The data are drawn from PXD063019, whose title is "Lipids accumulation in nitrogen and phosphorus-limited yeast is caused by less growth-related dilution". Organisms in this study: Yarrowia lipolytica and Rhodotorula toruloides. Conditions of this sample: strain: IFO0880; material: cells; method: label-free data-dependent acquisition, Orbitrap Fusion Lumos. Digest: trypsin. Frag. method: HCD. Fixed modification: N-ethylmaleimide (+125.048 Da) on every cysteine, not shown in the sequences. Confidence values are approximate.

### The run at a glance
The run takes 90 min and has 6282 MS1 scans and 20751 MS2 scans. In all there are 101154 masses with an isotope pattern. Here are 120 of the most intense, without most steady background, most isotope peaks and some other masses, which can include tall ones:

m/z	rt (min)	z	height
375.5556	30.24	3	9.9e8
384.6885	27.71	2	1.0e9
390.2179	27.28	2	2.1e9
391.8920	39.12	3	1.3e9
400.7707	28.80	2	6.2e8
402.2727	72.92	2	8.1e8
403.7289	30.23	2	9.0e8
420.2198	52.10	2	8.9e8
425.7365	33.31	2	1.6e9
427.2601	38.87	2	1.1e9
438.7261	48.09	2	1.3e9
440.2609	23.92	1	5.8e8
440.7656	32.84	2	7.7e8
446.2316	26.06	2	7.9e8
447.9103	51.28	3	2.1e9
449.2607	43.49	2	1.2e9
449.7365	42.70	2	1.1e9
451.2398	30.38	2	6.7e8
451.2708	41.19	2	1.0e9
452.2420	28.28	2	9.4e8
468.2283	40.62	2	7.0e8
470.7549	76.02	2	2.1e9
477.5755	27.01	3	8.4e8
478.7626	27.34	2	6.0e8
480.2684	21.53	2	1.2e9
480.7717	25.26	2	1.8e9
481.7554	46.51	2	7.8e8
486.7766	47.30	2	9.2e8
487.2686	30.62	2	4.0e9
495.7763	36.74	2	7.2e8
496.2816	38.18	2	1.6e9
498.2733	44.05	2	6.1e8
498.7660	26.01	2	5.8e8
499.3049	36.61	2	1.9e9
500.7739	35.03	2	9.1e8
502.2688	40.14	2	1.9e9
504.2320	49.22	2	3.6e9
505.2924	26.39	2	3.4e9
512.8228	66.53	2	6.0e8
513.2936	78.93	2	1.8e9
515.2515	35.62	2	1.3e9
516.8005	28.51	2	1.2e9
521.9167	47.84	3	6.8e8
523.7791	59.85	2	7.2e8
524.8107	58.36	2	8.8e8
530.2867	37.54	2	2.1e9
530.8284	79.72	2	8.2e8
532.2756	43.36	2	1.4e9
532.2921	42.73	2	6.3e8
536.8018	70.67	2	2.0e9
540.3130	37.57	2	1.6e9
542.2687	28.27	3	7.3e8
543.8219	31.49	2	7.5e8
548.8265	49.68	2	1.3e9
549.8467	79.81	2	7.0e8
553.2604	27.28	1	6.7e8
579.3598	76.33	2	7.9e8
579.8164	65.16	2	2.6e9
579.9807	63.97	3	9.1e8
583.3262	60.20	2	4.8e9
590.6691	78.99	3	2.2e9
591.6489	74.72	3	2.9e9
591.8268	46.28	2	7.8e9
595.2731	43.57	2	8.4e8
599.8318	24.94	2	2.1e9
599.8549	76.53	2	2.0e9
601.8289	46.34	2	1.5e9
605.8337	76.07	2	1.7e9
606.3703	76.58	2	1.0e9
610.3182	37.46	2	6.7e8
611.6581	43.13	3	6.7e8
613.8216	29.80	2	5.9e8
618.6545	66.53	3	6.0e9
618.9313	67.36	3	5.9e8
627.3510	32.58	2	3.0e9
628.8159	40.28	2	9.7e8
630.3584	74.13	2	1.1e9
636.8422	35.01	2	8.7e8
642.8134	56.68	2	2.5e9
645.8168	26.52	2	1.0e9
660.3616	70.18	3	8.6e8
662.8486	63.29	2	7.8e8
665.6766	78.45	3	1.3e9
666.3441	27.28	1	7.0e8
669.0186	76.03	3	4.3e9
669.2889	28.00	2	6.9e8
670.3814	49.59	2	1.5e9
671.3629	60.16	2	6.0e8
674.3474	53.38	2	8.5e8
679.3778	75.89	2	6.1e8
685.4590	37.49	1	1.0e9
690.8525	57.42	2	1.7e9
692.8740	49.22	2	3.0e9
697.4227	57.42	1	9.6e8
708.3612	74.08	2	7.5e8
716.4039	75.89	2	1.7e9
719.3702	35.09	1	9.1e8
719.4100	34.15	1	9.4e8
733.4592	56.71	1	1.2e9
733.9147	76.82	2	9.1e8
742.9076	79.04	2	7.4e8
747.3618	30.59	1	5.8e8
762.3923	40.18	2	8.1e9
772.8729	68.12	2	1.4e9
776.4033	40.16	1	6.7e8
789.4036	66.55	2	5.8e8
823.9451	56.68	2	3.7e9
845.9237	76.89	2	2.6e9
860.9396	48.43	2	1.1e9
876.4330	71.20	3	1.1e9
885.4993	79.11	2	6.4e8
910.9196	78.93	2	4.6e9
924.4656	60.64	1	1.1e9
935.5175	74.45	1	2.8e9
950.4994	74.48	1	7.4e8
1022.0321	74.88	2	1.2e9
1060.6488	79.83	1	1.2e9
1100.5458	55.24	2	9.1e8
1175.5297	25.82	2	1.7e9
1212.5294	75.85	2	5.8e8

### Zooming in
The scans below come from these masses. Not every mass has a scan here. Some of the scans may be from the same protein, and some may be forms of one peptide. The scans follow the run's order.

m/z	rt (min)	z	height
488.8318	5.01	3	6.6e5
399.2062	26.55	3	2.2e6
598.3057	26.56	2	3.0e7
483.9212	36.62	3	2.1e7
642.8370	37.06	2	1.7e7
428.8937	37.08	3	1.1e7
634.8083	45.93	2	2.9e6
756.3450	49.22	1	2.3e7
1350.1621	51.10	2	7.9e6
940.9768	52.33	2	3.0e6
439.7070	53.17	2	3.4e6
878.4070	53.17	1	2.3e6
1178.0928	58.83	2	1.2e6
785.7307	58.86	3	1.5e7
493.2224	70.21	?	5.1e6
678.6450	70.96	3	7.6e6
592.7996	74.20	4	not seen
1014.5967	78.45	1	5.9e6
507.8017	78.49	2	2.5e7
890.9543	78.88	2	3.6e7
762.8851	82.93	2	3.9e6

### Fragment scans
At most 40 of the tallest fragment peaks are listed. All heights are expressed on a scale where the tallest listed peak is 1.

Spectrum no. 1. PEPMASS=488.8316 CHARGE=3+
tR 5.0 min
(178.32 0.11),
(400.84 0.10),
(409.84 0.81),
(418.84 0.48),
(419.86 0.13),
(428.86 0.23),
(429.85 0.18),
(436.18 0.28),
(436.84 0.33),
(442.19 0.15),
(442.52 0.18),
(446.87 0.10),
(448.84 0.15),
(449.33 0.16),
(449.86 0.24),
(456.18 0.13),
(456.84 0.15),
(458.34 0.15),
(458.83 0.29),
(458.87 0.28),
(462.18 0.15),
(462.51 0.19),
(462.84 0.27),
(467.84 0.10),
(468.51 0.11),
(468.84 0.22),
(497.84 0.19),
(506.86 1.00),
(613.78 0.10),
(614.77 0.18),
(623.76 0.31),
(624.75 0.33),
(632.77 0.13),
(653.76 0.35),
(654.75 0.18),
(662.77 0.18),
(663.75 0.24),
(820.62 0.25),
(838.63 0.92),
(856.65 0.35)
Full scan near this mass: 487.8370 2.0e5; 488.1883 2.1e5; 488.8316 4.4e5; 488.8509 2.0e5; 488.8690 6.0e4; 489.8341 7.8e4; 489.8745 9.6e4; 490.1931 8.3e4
Best hit: unassigned

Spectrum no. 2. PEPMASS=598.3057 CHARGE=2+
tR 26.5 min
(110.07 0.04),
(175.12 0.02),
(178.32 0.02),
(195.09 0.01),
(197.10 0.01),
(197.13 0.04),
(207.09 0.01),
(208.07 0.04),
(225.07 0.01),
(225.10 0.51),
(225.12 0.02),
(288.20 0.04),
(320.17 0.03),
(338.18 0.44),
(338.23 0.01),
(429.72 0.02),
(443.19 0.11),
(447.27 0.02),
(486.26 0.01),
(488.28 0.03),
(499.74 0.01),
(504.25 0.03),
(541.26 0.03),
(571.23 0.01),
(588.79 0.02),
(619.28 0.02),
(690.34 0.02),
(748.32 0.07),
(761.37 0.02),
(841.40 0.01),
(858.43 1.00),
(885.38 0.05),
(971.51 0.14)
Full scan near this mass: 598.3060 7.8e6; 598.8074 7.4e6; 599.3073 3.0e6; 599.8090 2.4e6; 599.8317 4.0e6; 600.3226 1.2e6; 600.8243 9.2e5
Best hit: SHIPASDAEIR
Probability correct: 99%
Protein: BY PROTMAP: gi|472582000|gb|EMS19708.1| sister chromatid cohesion protein [Rhodosporidium toruloides NP11] (FGENESH: predicted gene_1.826, A0A0K3C907)
Interpreted peaks: {"110.07": "immonium H", "175.12": "y1", "197.10": "a2", "207.09": "b2-H2O", "225.10": "b2", "288.20": "y2", "320.17": "b3-H2O", "338.18": "b3", "429.72": "y8²⁺", "486.26": "y9²⁺", "488.28": "y4", "571.23": "int(PASDAE)", "690.34": "y6", "761.37": "y7", "841.40": "y8-NH3", "858.43": "y8", "971.51": "y9"}

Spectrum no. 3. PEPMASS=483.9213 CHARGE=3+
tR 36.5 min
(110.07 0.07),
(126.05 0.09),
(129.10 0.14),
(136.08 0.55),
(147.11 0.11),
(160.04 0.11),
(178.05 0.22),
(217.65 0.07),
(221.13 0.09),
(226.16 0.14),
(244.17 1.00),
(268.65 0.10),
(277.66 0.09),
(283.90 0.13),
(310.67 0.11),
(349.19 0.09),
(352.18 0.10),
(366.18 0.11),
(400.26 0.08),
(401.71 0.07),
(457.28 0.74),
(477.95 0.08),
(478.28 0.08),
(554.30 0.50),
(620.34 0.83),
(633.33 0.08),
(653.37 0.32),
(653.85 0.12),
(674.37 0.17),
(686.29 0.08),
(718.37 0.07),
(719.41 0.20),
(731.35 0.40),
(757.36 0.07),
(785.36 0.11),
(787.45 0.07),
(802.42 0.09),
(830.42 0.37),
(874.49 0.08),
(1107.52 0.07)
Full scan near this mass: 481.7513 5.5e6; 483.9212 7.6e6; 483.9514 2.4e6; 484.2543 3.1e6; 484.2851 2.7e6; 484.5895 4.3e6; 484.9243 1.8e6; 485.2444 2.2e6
Best hit: none found

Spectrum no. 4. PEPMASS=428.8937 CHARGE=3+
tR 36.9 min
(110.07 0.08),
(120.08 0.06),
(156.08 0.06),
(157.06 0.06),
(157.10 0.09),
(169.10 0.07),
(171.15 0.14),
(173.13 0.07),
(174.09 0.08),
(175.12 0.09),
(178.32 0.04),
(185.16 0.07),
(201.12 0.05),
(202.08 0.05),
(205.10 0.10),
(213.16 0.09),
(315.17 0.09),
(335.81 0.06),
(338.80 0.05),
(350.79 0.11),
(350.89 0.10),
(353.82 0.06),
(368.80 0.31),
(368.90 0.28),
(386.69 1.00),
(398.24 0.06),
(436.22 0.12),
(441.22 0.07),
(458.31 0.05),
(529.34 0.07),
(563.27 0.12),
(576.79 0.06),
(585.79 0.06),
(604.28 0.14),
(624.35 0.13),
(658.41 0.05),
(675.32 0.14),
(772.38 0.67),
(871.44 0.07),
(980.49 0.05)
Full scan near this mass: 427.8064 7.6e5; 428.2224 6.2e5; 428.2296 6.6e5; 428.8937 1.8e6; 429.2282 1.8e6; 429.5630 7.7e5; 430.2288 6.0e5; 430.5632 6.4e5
Best hit: NSIVVPAYHER
Probability correct: 99%
Protein: Dolichol-phosphate mannosyltransferase subunit 1 (FGENESH: predicted gene_3.650, A0A0K3CBU1)
Interpreted peaks: {"110.07": "immonium H", "169.10": "int(PA)", "173.13": "int(SI-CO)", "174.09": "a2", "175.12": "y1", "185.16": "int(IV-CO)", "201.12": "int(SI)", "202.08": "b2", "213.16": "int(IV)", "315.17": "b3", "386.69": "y6²⁺", "436.22": "y7²⁺", "441.22": "y3", "604.28": "y4", "675.32": "y5", "772.38": "y6", "871.44": "y7"}

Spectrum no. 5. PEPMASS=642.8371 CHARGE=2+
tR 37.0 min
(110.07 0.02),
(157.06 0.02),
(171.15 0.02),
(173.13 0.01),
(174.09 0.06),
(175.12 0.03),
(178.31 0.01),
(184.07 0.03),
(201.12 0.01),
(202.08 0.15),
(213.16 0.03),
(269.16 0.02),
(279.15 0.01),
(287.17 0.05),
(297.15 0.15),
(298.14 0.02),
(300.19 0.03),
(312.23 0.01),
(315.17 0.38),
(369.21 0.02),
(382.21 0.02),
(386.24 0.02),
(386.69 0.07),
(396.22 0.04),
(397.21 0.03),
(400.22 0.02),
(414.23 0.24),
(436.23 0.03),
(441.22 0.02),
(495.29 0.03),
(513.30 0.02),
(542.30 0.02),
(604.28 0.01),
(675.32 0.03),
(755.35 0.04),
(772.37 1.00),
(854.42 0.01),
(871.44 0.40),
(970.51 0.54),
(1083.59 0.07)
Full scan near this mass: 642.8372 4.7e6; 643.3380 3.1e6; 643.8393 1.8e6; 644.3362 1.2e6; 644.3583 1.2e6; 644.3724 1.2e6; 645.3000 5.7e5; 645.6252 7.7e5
Same neutral mass as scan 4, at another charge and at about the same time. Recurring here: that scan's y1, y3, y4, y5, y6, y6²⁺, y7 and y7²⁺.
Best hit: NSIVVPAYHER
Probability correct: 99%
Protein: Dolichol-phosphate mannosyltransferase subunit 1 (FGENESH: predicted gene_3.650, A0A0K3CBU1)
Interpreted peaks: {"110.07": "immonium H", "173.13": "int(SI-CO)", "174.09": "a2", "175.12": "y1", "184.07": "b2-H2O", "201.12": "int(SI)", "202.08": "b2", "213.16": "int(IV)", "287.17": "a3", "297.15": "b3-H2O", "298.14": "b3-NH3", "300.19": "int(SIV)", "312.23": "int(IVV)", "315.17": "b3", "386.24": "a4", "386.69": "y6²⁺", "396.22": "b4-H2O", "397.21": "b4-NH3", "414.23": "b4", "436.23": "y7²⁺", "441.22": "y3", "495.29": "b5-H2O", "513.30": "b5", "542.30": "y9²⁺", "604.28": "y4", "675.32": "y5", "755.35": "y6-NH3", "772.37": "y6", "854.42": "y7-NH3", "871.44": "y7", "970.51": "y8", "1083.59": "y9"}

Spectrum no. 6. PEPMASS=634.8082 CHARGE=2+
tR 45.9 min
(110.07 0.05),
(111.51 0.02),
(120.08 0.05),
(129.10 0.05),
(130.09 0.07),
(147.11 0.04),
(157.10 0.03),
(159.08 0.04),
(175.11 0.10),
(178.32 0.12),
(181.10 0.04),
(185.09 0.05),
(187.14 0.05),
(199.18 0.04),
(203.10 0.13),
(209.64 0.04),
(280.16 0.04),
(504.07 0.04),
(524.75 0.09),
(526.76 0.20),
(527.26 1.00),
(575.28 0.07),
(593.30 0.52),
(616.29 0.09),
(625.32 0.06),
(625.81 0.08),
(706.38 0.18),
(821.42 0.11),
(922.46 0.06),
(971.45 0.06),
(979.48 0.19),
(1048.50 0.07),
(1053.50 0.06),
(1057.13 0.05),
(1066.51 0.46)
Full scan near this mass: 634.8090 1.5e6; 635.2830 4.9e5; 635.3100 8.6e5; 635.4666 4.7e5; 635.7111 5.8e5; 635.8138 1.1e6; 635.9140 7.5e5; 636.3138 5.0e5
Best hit: TTSGTDLPSFSR
Probability correct: 99%
Protein: BY PROTMAP: gi|472586536|gb|EMS24055.1| ATP-dependent DNA helicase Hrp3 [Rhodosporidium toruloides NP11] gi|647397939|emb|CDR41387.1| RHTO0S06e01398g1_1 [Rhodosporidium toruloides] (FGENESH: predicted gene_2.58, A0A0K3C841)
Interpreted peaks: {"120.08": "immonium F", "159.08": "int(GT)", "175.11": "a2", "185.09": "b2-H2O", "203.10": "b2", "524.75": "y10-H2O²⁺", "575.28": "y11-H2O²⁺", "593.30": "y5", "625.81": "p-H2O²⁺", "706.38": "y6", "821.42": "y7", "922.46": "y8", "979.48": "y9", "1048.50": "y10-H2O", "1066.51": "y10"}

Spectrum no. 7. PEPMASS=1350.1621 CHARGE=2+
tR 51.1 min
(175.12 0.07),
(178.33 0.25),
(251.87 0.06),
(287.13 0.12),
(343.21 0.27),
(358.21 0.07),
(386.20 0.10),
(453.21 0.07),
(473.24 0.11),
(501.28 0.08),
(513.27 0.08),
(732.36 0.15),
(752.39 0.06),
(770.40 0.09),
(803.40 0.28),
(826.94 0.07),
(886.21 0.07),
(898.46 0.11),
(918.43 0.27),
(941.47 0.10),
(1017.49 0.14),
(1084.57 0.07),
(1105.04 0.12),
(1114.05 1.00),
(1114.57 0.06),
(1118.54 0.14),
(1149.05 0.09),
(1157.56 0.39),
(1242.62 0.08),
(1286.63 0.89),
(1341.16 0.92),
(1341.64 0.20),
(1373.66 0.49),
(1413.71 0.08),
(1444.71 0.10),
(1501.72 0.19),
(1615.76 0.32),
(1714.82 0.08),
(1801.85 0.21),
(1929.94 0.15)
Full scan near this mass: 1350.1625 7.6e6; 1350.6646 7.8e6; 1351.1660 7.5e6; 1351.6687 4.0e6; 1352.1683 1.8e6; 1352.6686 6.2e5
Best hit: QSAVSPSLGASVNGASPATVDAGSSSAPAR
Probability correct: 99%
Protein: Cell division control protein (AAT19DRAFT_9270, A0A2T0AJP0)
Interpreted peaks: {"175.12": "y1", "287.13": "b3", "343.21": "y3", "358.21": "a4", "386.20": "b4", "473.24": "b5", "501.28": "y5", "513.27": "int(PSLGAS)", "732.36": "y8", "752.39": "b8-H2O", "770.40": "b8", "803.40": "y9", "898.46": "b10", "918.43": "y10", "1017.49": "y11", "1084.57": "b12", "1105.04": "y25-H2O²⁺", "1114.05": "y25²⁺", "1118.54": "y12", "1149.05": "y26-NH3²⁺", "1157.56": "y26²⁺", "1242.62": "y28²⁺", "1286.63": "y14", "1341.16": "p-H2O²⁺", "1341.64": "p-NH3²⁺", "1373.66": "y15", "1413.71": "b16", "1444.71": "y16", "1501.72": "y17", "1615.76": "y18", "1714.82": "y19", "1801.85": "y20", "1929.94": "y22"}

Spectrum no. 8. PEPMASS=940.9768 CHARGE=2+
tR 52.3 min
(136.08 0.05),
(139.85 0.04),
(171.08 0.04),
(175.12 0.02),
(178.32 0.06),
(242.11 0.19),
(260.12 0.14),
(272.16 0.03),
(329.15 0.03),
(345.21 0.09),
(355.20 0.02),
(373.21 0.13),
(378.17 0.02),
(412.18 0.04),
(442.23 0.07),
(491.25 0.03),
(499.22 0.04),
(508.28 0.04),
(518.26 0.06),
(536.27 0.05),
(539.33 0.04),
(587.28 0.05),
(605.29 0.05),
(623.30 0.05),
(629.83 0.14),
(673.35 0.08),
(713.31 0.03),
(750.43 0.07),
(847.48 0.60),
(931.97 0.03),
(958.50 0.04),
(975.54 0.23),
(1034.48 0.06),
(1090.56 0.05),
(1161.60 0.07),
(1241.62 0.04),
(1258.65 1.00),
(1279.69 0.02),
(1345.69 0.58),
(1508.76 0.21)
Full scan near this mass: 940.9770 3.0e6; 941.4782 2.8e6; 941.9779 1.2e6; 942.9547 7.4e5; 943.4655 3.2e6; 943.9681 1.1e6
Best hit: TSALYSPADQPPNGPPIR
Probability correct: 99%
Protein: Dolichol-phosphate mannosyltransferase subunit 1 (FGENESH: predicted gene_3.650, A0A0K3CBU1)
Interpreted peaks: {"136.08": "immonium Y", "171.08": "b2-H2O", "175.12": "y1", "242.11": "b3-H2O", "260.12": "b3", "272.16": "int(SAL)", "345.21": "a4", "355.20": "b4-H2O", "373.21": "b4", "412.18": "int(PADQ)", "518.26": "b5-H2O", "536.27": "b5", "539.33": "y5", "629.83": "y12²⁺", "673.35": "y13²⁺", "750.43": "y7", "847.48": "y8", "931.97": "p-H2O²⁺", "958.50": "y9-NH3", "975.54": "y9", "1034.48": "b10", "1090.56": "y10", "1161.60": "y11", "1241.62": "y12-NH3", "1258.65": "y12", "1345.69": "y13", "1508.76": "y14"}

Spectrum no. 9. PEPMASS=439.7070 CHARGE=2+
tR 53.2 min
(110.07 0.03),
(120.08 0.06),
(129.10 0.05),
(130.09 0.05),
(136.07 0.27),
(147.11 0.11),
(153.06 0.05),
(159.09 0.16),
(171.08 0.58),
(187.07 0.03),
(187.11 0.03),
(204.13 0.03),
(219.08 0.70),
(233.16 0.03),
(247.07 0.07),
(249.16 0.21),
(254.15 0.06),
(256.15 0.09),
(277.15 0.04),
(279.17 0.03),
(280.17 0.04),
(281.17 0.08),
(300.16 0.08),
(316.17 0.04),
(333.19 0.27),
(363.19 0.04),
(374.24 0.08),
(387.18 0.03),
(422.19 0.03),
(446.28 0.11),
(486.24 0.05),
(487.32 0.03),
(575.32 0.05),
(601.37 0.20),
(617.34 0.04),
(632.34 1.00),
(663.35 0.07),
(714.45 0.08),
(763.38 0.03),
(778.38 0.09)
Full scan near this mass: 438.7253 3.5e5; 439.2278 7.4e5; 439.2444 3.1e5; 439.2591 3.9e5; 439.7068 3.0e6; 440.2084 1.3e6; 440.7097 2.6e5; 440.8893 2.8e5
Best hit: DMGEIWK
Probability correct: 99%
Protein: sphinganine-1-phosphate aldolase (AAT19DRAFT_11925, A0A2T0AES9)
Interpreted peaks: {"129.10": "y1-H2O", "130.09": "y1-NH3", "147.11": "y1", "159.09": "immonium W", "187.07": "int(GE)", "219.08": "a2", "247.07": "b2", "316.17": "y2-NH3", "333.19": "y2", "446.28": "y3", "486.24": "int(GEIW)", "575.32": "y4", "632.34": "y5", "763.38": "y6"}

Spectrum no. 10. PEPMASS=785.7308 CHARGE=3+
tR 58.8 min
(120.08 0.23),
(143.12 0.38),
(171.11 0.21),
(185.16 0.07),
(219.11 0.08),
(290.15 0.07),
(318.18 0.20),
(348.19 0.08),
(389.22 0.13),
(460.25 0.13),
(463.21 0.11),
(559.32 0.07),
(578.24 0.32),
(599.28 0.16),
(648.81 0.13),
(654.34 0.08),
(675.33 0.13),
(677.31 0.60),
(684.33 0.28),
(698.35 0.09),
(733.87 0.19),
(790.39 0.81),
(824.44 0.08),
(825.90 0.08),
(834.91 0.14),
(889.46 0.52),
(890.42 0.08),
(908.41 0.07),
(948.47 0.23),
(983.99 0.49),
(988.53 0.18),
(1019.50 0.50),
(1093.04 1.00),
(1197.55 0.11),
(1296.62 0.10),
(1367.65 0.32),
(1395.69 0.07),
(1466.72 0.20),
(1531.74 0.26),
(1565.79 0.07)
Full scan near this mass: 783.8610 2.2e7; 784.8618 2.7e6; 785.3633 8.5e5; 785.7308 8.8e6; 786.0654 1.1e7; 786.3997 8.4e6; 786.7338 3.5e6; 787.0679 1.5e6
Best hit: AVFAAVQHPSETEVVIVDDNSK
Probability correct: 99%
Protein: Dolichol-phosphate mannosyltransferase subunit 1 (FGENESH: predicted gene_3.650, A0A0K3CBU1)
Interpreted peaks: {"120.08": "immonium F", "143.12": "a2", "171.11": "b2", "219.11": "int(FA)", "290.15": "int(FAA)", "318.18": "b3", "348.19": "y3", "389.22": "b4", "460.25": "b5", "463.21": "y4", "559.32": "b6", "578.24": "y5", "675.33": "b13-H2O²⁺", "677.31": "y6", "684.33": "b13²⁺", "733.87": "b14²⁺", "790.39": "y7", "824.44": "b8", "825.90": "y15-H2O²⁺", "834.91": "y15²⁺", "889.46": "y8", "890.42": "y16-NH3²⁺", "948.47": "y17²⁺", "983.99": "y18²⁺", "988.53": "y9", "1019.50": "y19²⁺", "1093.04": "y20²⁺", "1367.65": "b13", "1466.72": "b14", "1531.74": "y14", "1565.79": "b15"}

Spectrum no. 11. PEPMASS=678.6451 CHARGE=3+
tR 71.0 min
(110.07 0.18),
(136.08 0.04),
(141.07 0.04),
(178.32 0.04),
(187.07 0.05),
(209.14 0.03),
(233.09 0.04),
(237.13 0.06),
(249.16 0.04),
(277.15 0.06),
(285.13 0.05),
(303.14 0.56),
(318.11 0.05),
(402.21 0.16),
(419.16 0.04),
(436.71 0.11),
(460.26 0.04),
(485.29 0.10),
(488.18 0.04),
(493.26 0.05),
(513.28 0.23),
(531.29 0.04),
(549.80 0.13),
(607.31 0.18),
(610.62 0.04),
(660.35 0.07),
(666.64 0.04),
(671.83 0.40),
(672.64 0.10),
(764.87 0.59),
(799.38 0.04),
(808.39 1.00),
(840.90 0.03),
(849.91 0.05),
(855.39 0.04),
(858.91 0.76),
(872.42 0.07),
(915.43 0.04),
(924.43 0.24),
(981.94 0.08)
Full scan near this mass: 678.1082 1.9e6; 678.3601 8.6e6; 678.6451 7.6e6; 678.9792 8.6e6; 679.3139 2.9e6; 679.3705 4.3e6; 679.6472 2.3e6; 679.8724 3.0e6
Best hit: ADMTSWEDIIPAEDRER
Probability correct: 99%
Protein: BY PROTMAP: gi|472586536|gb|EMS24055.1| ATP-dependent DNA helicase Hrp3 [Rhodosporidium toruloides NP11] gi|647397939|emb|CDR41387.1| RHTO0S06e01398g1_1 [Rhodosporidium toruloides] (FGENESH: predicted gene_2.58, A0A0K3C841)
Interpreted peaks: {"187.07": "b2", "233.09": "int(MT)", "318.11": "b3", "419.16": "b4", "436.71": "y7²⁺", "460.26": "y3", "488.18": "b5-H2O", "493.26": "y8²⁺", "549.80": "y9²⁺", "607.31": "y10²⁺", "671.83": "y11²⁺", "672.64": "p-H2O³⁺", "764.87": "y12²⁺", "799.38": "y13-H2O²⁺", "808.39": "y13²⁺", "849.91": "y14-H2O²⁺", "855.39": "y7-NH3", "858.91": "y14²⁺", "872.42": "y7", "915.43": "y15-H2O²⁺", "924.43": "y15²⁺", "981.94": "y16²⁺"}

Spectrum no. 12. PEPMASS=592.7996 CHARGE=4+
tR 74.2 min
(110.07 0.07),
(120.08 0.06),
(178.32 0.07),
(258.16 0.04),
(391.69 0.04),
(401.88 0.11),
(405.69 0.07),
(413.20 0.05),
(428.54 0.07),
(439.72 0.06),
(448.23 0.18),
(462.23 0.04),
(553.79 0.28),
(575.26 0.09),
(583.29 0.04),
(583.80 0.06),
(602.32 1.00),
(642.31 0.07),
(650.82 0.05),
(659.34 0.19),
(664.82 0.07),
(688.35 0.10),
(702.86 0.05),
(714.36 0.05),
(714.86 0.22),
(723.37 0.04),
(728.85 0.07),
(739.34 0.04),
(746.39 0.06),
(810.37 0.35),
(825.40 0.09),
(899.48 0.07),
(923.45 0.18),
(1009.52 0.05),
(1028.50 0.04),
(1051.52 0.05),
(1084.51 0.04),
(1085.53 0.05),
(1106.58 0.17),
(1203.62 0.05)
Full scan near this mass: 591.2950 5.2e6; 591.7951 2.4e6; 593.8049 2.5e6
Best hit: MGWHLNALQNPPALHIACTR
Probability correct: 99%
Protein: sphinganine-1-phosphate aldolase (AAT19DRAFT_11925, A0A2T0AES9)
Interpreted peaks: {"110.07": "immonium H", "258.16": "y2-H2O", "401.88": "y10³⁺", "405.69": "b7²⁺", "413.20": "y6²⁺", "462.23": "b8²⁺", "553.79": "y9²⁺", "575.26": "y4", "583.29": "b10²⁺", "602.32": "y10²⁺", "650.82": "y11-NH3²⁺", "659.34": "y11²⁺", "688.35": "y5", "714.36": "y12-H2O²⁺", "714.86": "y12-NH3²⁺", "723.37": "y12²⁺", "739.34": "b6", "746.39": "y19³⁺", "810.37": "b7", "825.40": "y6", "923.45": "b8", "1009.52": "y8", "1051.52": "b9", "1106.58": "y9", "1203.62": "y10"}

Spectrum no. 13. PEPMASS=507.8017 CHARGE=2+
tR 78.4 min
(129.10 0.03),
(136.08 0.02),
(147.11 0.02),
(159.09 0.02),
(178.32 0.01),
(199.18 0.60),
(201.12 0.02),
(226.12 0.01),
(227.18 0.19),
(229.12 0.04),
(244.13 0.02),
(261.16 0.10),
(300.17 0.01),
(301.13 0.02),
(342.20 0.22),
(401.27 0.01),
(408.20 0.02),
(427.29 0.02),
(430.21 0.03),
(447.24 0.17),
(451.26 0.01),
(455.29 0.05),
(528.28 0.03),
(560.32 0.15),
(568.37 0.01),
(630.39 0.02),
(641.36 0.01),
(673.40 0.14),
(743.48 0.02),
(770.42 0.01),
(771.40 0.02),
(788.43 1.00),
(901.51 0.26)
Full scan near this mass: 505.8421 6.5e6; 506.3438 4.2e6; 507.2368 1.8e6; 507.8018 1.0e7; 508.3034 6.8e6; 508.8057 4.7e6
Best hit: LLDLLWNK
Probability correct: 99%
Protein: COP9 signalosome complex subunit 5 (FGENESH: predicted gene_10.162, A0A0K3CIH9)
Interpreted peaks: {"129.10": "y1-H2O", "147.11": "y1", "159.09": "immonium W", "199.18": "a2", "201.12": "int(LD-CO)", "227.18": "b2", "229.12": "int(LD)", "244.13": "y2-NH3", "261.16": "y2", "300.17": "int(LW)", "301.13": "int(WN)", "342.20": "b3", "427.29": "a4", "430.21": "y3-NH3", "447.24": "y3", "451.26": "y7²⁺", "455.29": "b4", "528.28": "int(DLLW)", "560.32": "y4", "568.37": "b5", "673.40": "y5", "770.42": "y6-H2O", "771.40": "y6-NH3", "788.43": "y6", "901.51": "y7"}

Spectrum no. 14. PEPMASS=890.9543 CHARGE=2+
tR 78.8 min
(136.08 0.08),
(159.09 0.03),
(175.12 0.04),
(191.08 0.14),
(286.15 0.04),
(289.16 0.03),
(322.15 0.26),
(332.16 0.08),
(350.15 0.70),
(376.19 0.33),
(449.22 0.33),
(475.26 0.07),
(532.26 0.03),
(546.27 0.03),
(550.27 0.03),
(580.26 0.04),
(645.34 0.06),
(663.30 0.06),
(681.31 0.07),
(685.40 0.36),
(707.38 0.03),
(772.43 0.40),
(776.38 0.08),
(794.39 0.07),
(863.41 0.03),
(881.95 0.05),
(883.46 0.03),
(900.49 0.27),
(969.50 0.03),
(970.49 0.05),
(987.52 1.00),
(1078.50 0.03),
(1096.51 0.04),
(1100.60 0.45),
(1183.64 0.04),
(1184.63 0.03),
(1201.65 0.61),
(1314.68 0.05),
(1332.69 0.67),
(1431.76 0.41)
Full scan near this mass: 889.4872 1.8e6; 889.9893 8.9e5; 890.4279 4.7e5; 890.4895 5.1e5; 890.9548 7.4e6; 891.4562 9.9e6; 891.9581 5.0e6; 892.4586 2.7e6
Best hit: YWVMTLSQSPLVSNR
Probability correct: 99%
Protein: COP9 signalosome complex subunit 5 (FGENESH: predicted gene_10.162, A0A0K3CIH9)
Interpreted peaks: {"136.08": "immonium Y", "159.09": "immonium W", "175.12": "y1", "286.15": "int(WV)", "289.16": "y2", "322.15": "a2", "332.16": "int(VMT)", "350.15": "b2", "376.19": "y3", "449.22": "b3", "475.26": "y4", "580.26": "b4", "663.30": "b5-H2O", "681.31": "b5", "685.40": "y6", "707.38": "y13-H2O²⁺", "772.43": "y7", "776.38": "b6-H2O", "794.39": "b6", "863.41": "b7-H2O", "881.95": "p-H2O²⁺", "883.46": "y8-NH3", "900.49": "y8", "969.50": "y9-H2O", "970.49": "y9-NH3", "987.52": "y9", "1078.50": "b9-H2O", "1096.51": "b9", "1100.60": "y10", "1183.64": "y11-H2O", "1184.63": "y11-NH3", "1201.65": "y11", "1314.68": "y12-H2O", "1332.69": "y12", "1431.76": "y13"}

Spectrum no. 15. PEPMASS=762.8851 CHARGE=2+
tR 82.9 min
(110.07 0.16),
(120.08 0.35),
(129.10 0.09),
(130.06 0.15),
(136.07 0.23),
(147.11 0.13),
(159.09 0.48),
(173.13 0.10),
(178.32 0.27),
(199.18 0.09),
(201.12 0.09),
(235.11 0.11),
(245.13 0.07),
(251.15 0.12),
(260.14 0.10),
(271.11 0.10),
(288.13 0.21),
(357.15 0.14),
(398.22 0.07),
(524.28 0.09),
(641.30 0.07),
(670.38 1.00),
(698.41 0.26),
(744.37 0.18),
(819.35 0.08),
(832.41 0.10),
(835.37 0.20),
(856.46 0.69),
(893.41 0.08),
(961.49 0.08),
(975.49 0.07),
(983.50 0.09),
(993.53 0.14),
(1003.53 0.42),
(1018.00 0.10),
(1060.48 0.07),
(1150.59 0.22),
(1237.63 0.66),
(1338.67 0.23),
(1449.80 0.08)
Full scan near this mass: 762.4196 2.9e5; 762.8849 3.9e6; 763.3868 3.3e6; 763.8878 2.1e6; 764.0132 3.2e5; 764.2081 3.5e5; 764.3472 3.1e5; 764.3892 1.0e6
Best hit: WTSFFWPNQAIK
Probability correct: 99%
Protein: BY PROTMAP: gi|472586536|gb|EMS24055.1| ATP-dependent DNA helicase Hrp3 [Rhodosporidium toruloides NP11] gi|647397939|emb|CDR41387.1| RHTO0S06e01398g1_1 [Rhodosporidium toruloides] (FGENESH: predicted gene_2.58, A0A0K3C841)
Interpreted peaks: {"120.08": "immonium F", "129.10": "y1-H2O", "147.11": "y1", "159.09": "immonium W", "235.11": "int(SF)", "260.14": "a2", "288.13": "b2", "357.15": "b3-H2O", "524.28": "int(PNQAI)", "670.38": "y6", "856.46": "y7", "1003.53": "y8", "1150.59": "y9", "1237.63": "y10", "1338.67": "y11"}

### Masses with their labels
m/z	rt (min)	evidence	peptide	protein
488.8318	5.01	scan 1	unlabelled	-
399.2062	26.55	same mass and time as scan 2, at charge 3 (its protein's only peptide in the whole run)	SHIPASDAEIR	BY PROTMAP: gi|472582000|gb|EMS19708.1| sister chromatid cohesion protein [Rhodosporidium toruloides NP11] (A0A0K3C907) (rests on one peptide)
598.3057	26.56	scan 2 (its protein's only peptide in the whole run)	SHIPASDAEIR	BY PROTMAP: gi|472582000|gb|EMS19708.1| sister chromatid cohesion protein [Rhodosporidium toruloides NP11] (A0A0K3C907) (rests on one peptide)
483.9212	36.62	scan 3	unlabelled	-
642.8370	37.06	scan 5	NSIVVPAYHER	Dolichol-phosphate mannosyltransferase subunit 1 (A0A0K3CBU1)
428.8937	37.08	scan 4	NSIVVPAYHER	Dolichol-phosphate mannosyltransferase subunit 1 (A0A0K3CBU1)
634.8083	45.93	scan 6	TTSGTDLPSFSR	BY PROTMAP: gi|472586536|gb|EMS24055.1| ATP-dependent DNA helicase Hrp3 [Rhodosporidium toruloides NP11] gi|647397939|emb|CDR41387.1| RHTO0S06e01398g1_1 [Rhodosporidium toruloides] (A0A0K3C841)
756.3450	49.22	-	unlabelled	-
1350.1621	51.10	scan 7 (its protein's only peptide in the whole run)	QSAVSPSLGASVNGASPATVDAGSSSAPAR	Cell division control protein (A0A2T0AJP0) (rests on one peptide)
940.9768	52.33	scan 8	TSALYSPADQPPNGPPIR	Dolichol-phosphate mannosyltransferase subunit 1 (A0A0K3CBU1)
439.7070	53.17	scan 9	DMGEIWK	sphinganine-1-phosphate aldolase (A0A2T0AES9)
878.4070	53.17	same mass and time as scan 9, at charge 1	DMGEIWK	sphinganine-1-phosphate aldolase (A0A2T0AES9)
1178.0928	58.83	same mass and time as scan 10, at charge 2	AVFAAVQHPSETEVVIVDDNSK	Dolichol-phosphate mannosyltransferase subunit 1 (A0A0K3CBU1)
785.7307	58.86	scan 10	AVFAAVQHPSETEVVIVDDNSK	Dolichol-phosphate mannosyltransferase subunit 1 (A0A0K3CBU1)
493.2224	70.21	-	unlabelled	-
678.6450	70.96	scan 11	ADMTSWEDIIPAEDRER	BY PROTMAP: gi|472586536|gb|EMS24055.1| ATP-dependent DNA helicase Hrp3 [Rhodosporidium toruloides NP11] gi|647397939|emb|CDR41387.1| RHTO0S06e01398g1_1 [Rhodosporidium toruloides] (A0A0K3C841)
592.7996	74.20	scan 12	MGWHLNALQNPPALHIACTR	sphinganine-1-phosphate aldolase (A0A2T0AES9)
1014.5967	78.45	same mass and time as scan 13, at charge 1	LLDLLWNK	COP9 signalosome complex subunit 5 (A0A0K3CIH9)
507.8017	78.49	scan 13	LLDLLWNK	COP9 signalosome complex subunit 5 (A0A0K3CIH9)
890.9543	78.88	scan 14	YWVMTLSQSPLVSNR	COP9 signalosome complex subunit 5 (A0A0K3CIH9)
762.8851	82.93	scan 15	WTSFFWPNQAIK	BY PROTMAP: gi|472586536|gb|EMS24055.1| ATP-dependent DNA helicase Hrp3 [Rhodosporidium toruloides NP11] gi|647397939|emb|CDR41387.1| RHTO0S06e01398g1_1 [Rhodosporidium toruloides] (A0A0K3C841)

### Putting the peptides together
- Scans 4, 5, 8 and 10: 3 peptides of Dolichol-phosphate mannosyltransferase subunit 1 (FGENESH: predicted gene_3.650, A0A0K3CBU1). These scans cover residues 44-72 and 81-102 of its 381 residues.
- Scans 6, 11 and 15: 3 peptides of BY PROTMAP: gi|472586536|gb|EMS24055.1| ATP-dependent DNA helicase Hrp3 [Rhodosporidium toruloides NP11] gi|647397939|emb|CDR41387.1| RHTO0S06e01398g1_1 [Rhodosporidium toruloides] (FGENESH: predicted gene_2.58, A0A0K3C841). These scans cover residues 1047-1063, 1490-1501 and 1551-1562 of its 1636 residues.
- Scans 9 and 12: 2 peptides of sphinganine-1-phosphate aldolase (AAT19DRAFT_11925, A0A2T0AES9). These scans cover residues 145-151 and 479-498 of its 559 residues.
- Scans 13 and 14: 2 peptides of COP9 signalosome complex subunit 5 (FGENESH: predicted gene_10.162, A0A0K3CIH9). These scans cover residues 234-256 of its 389 residues.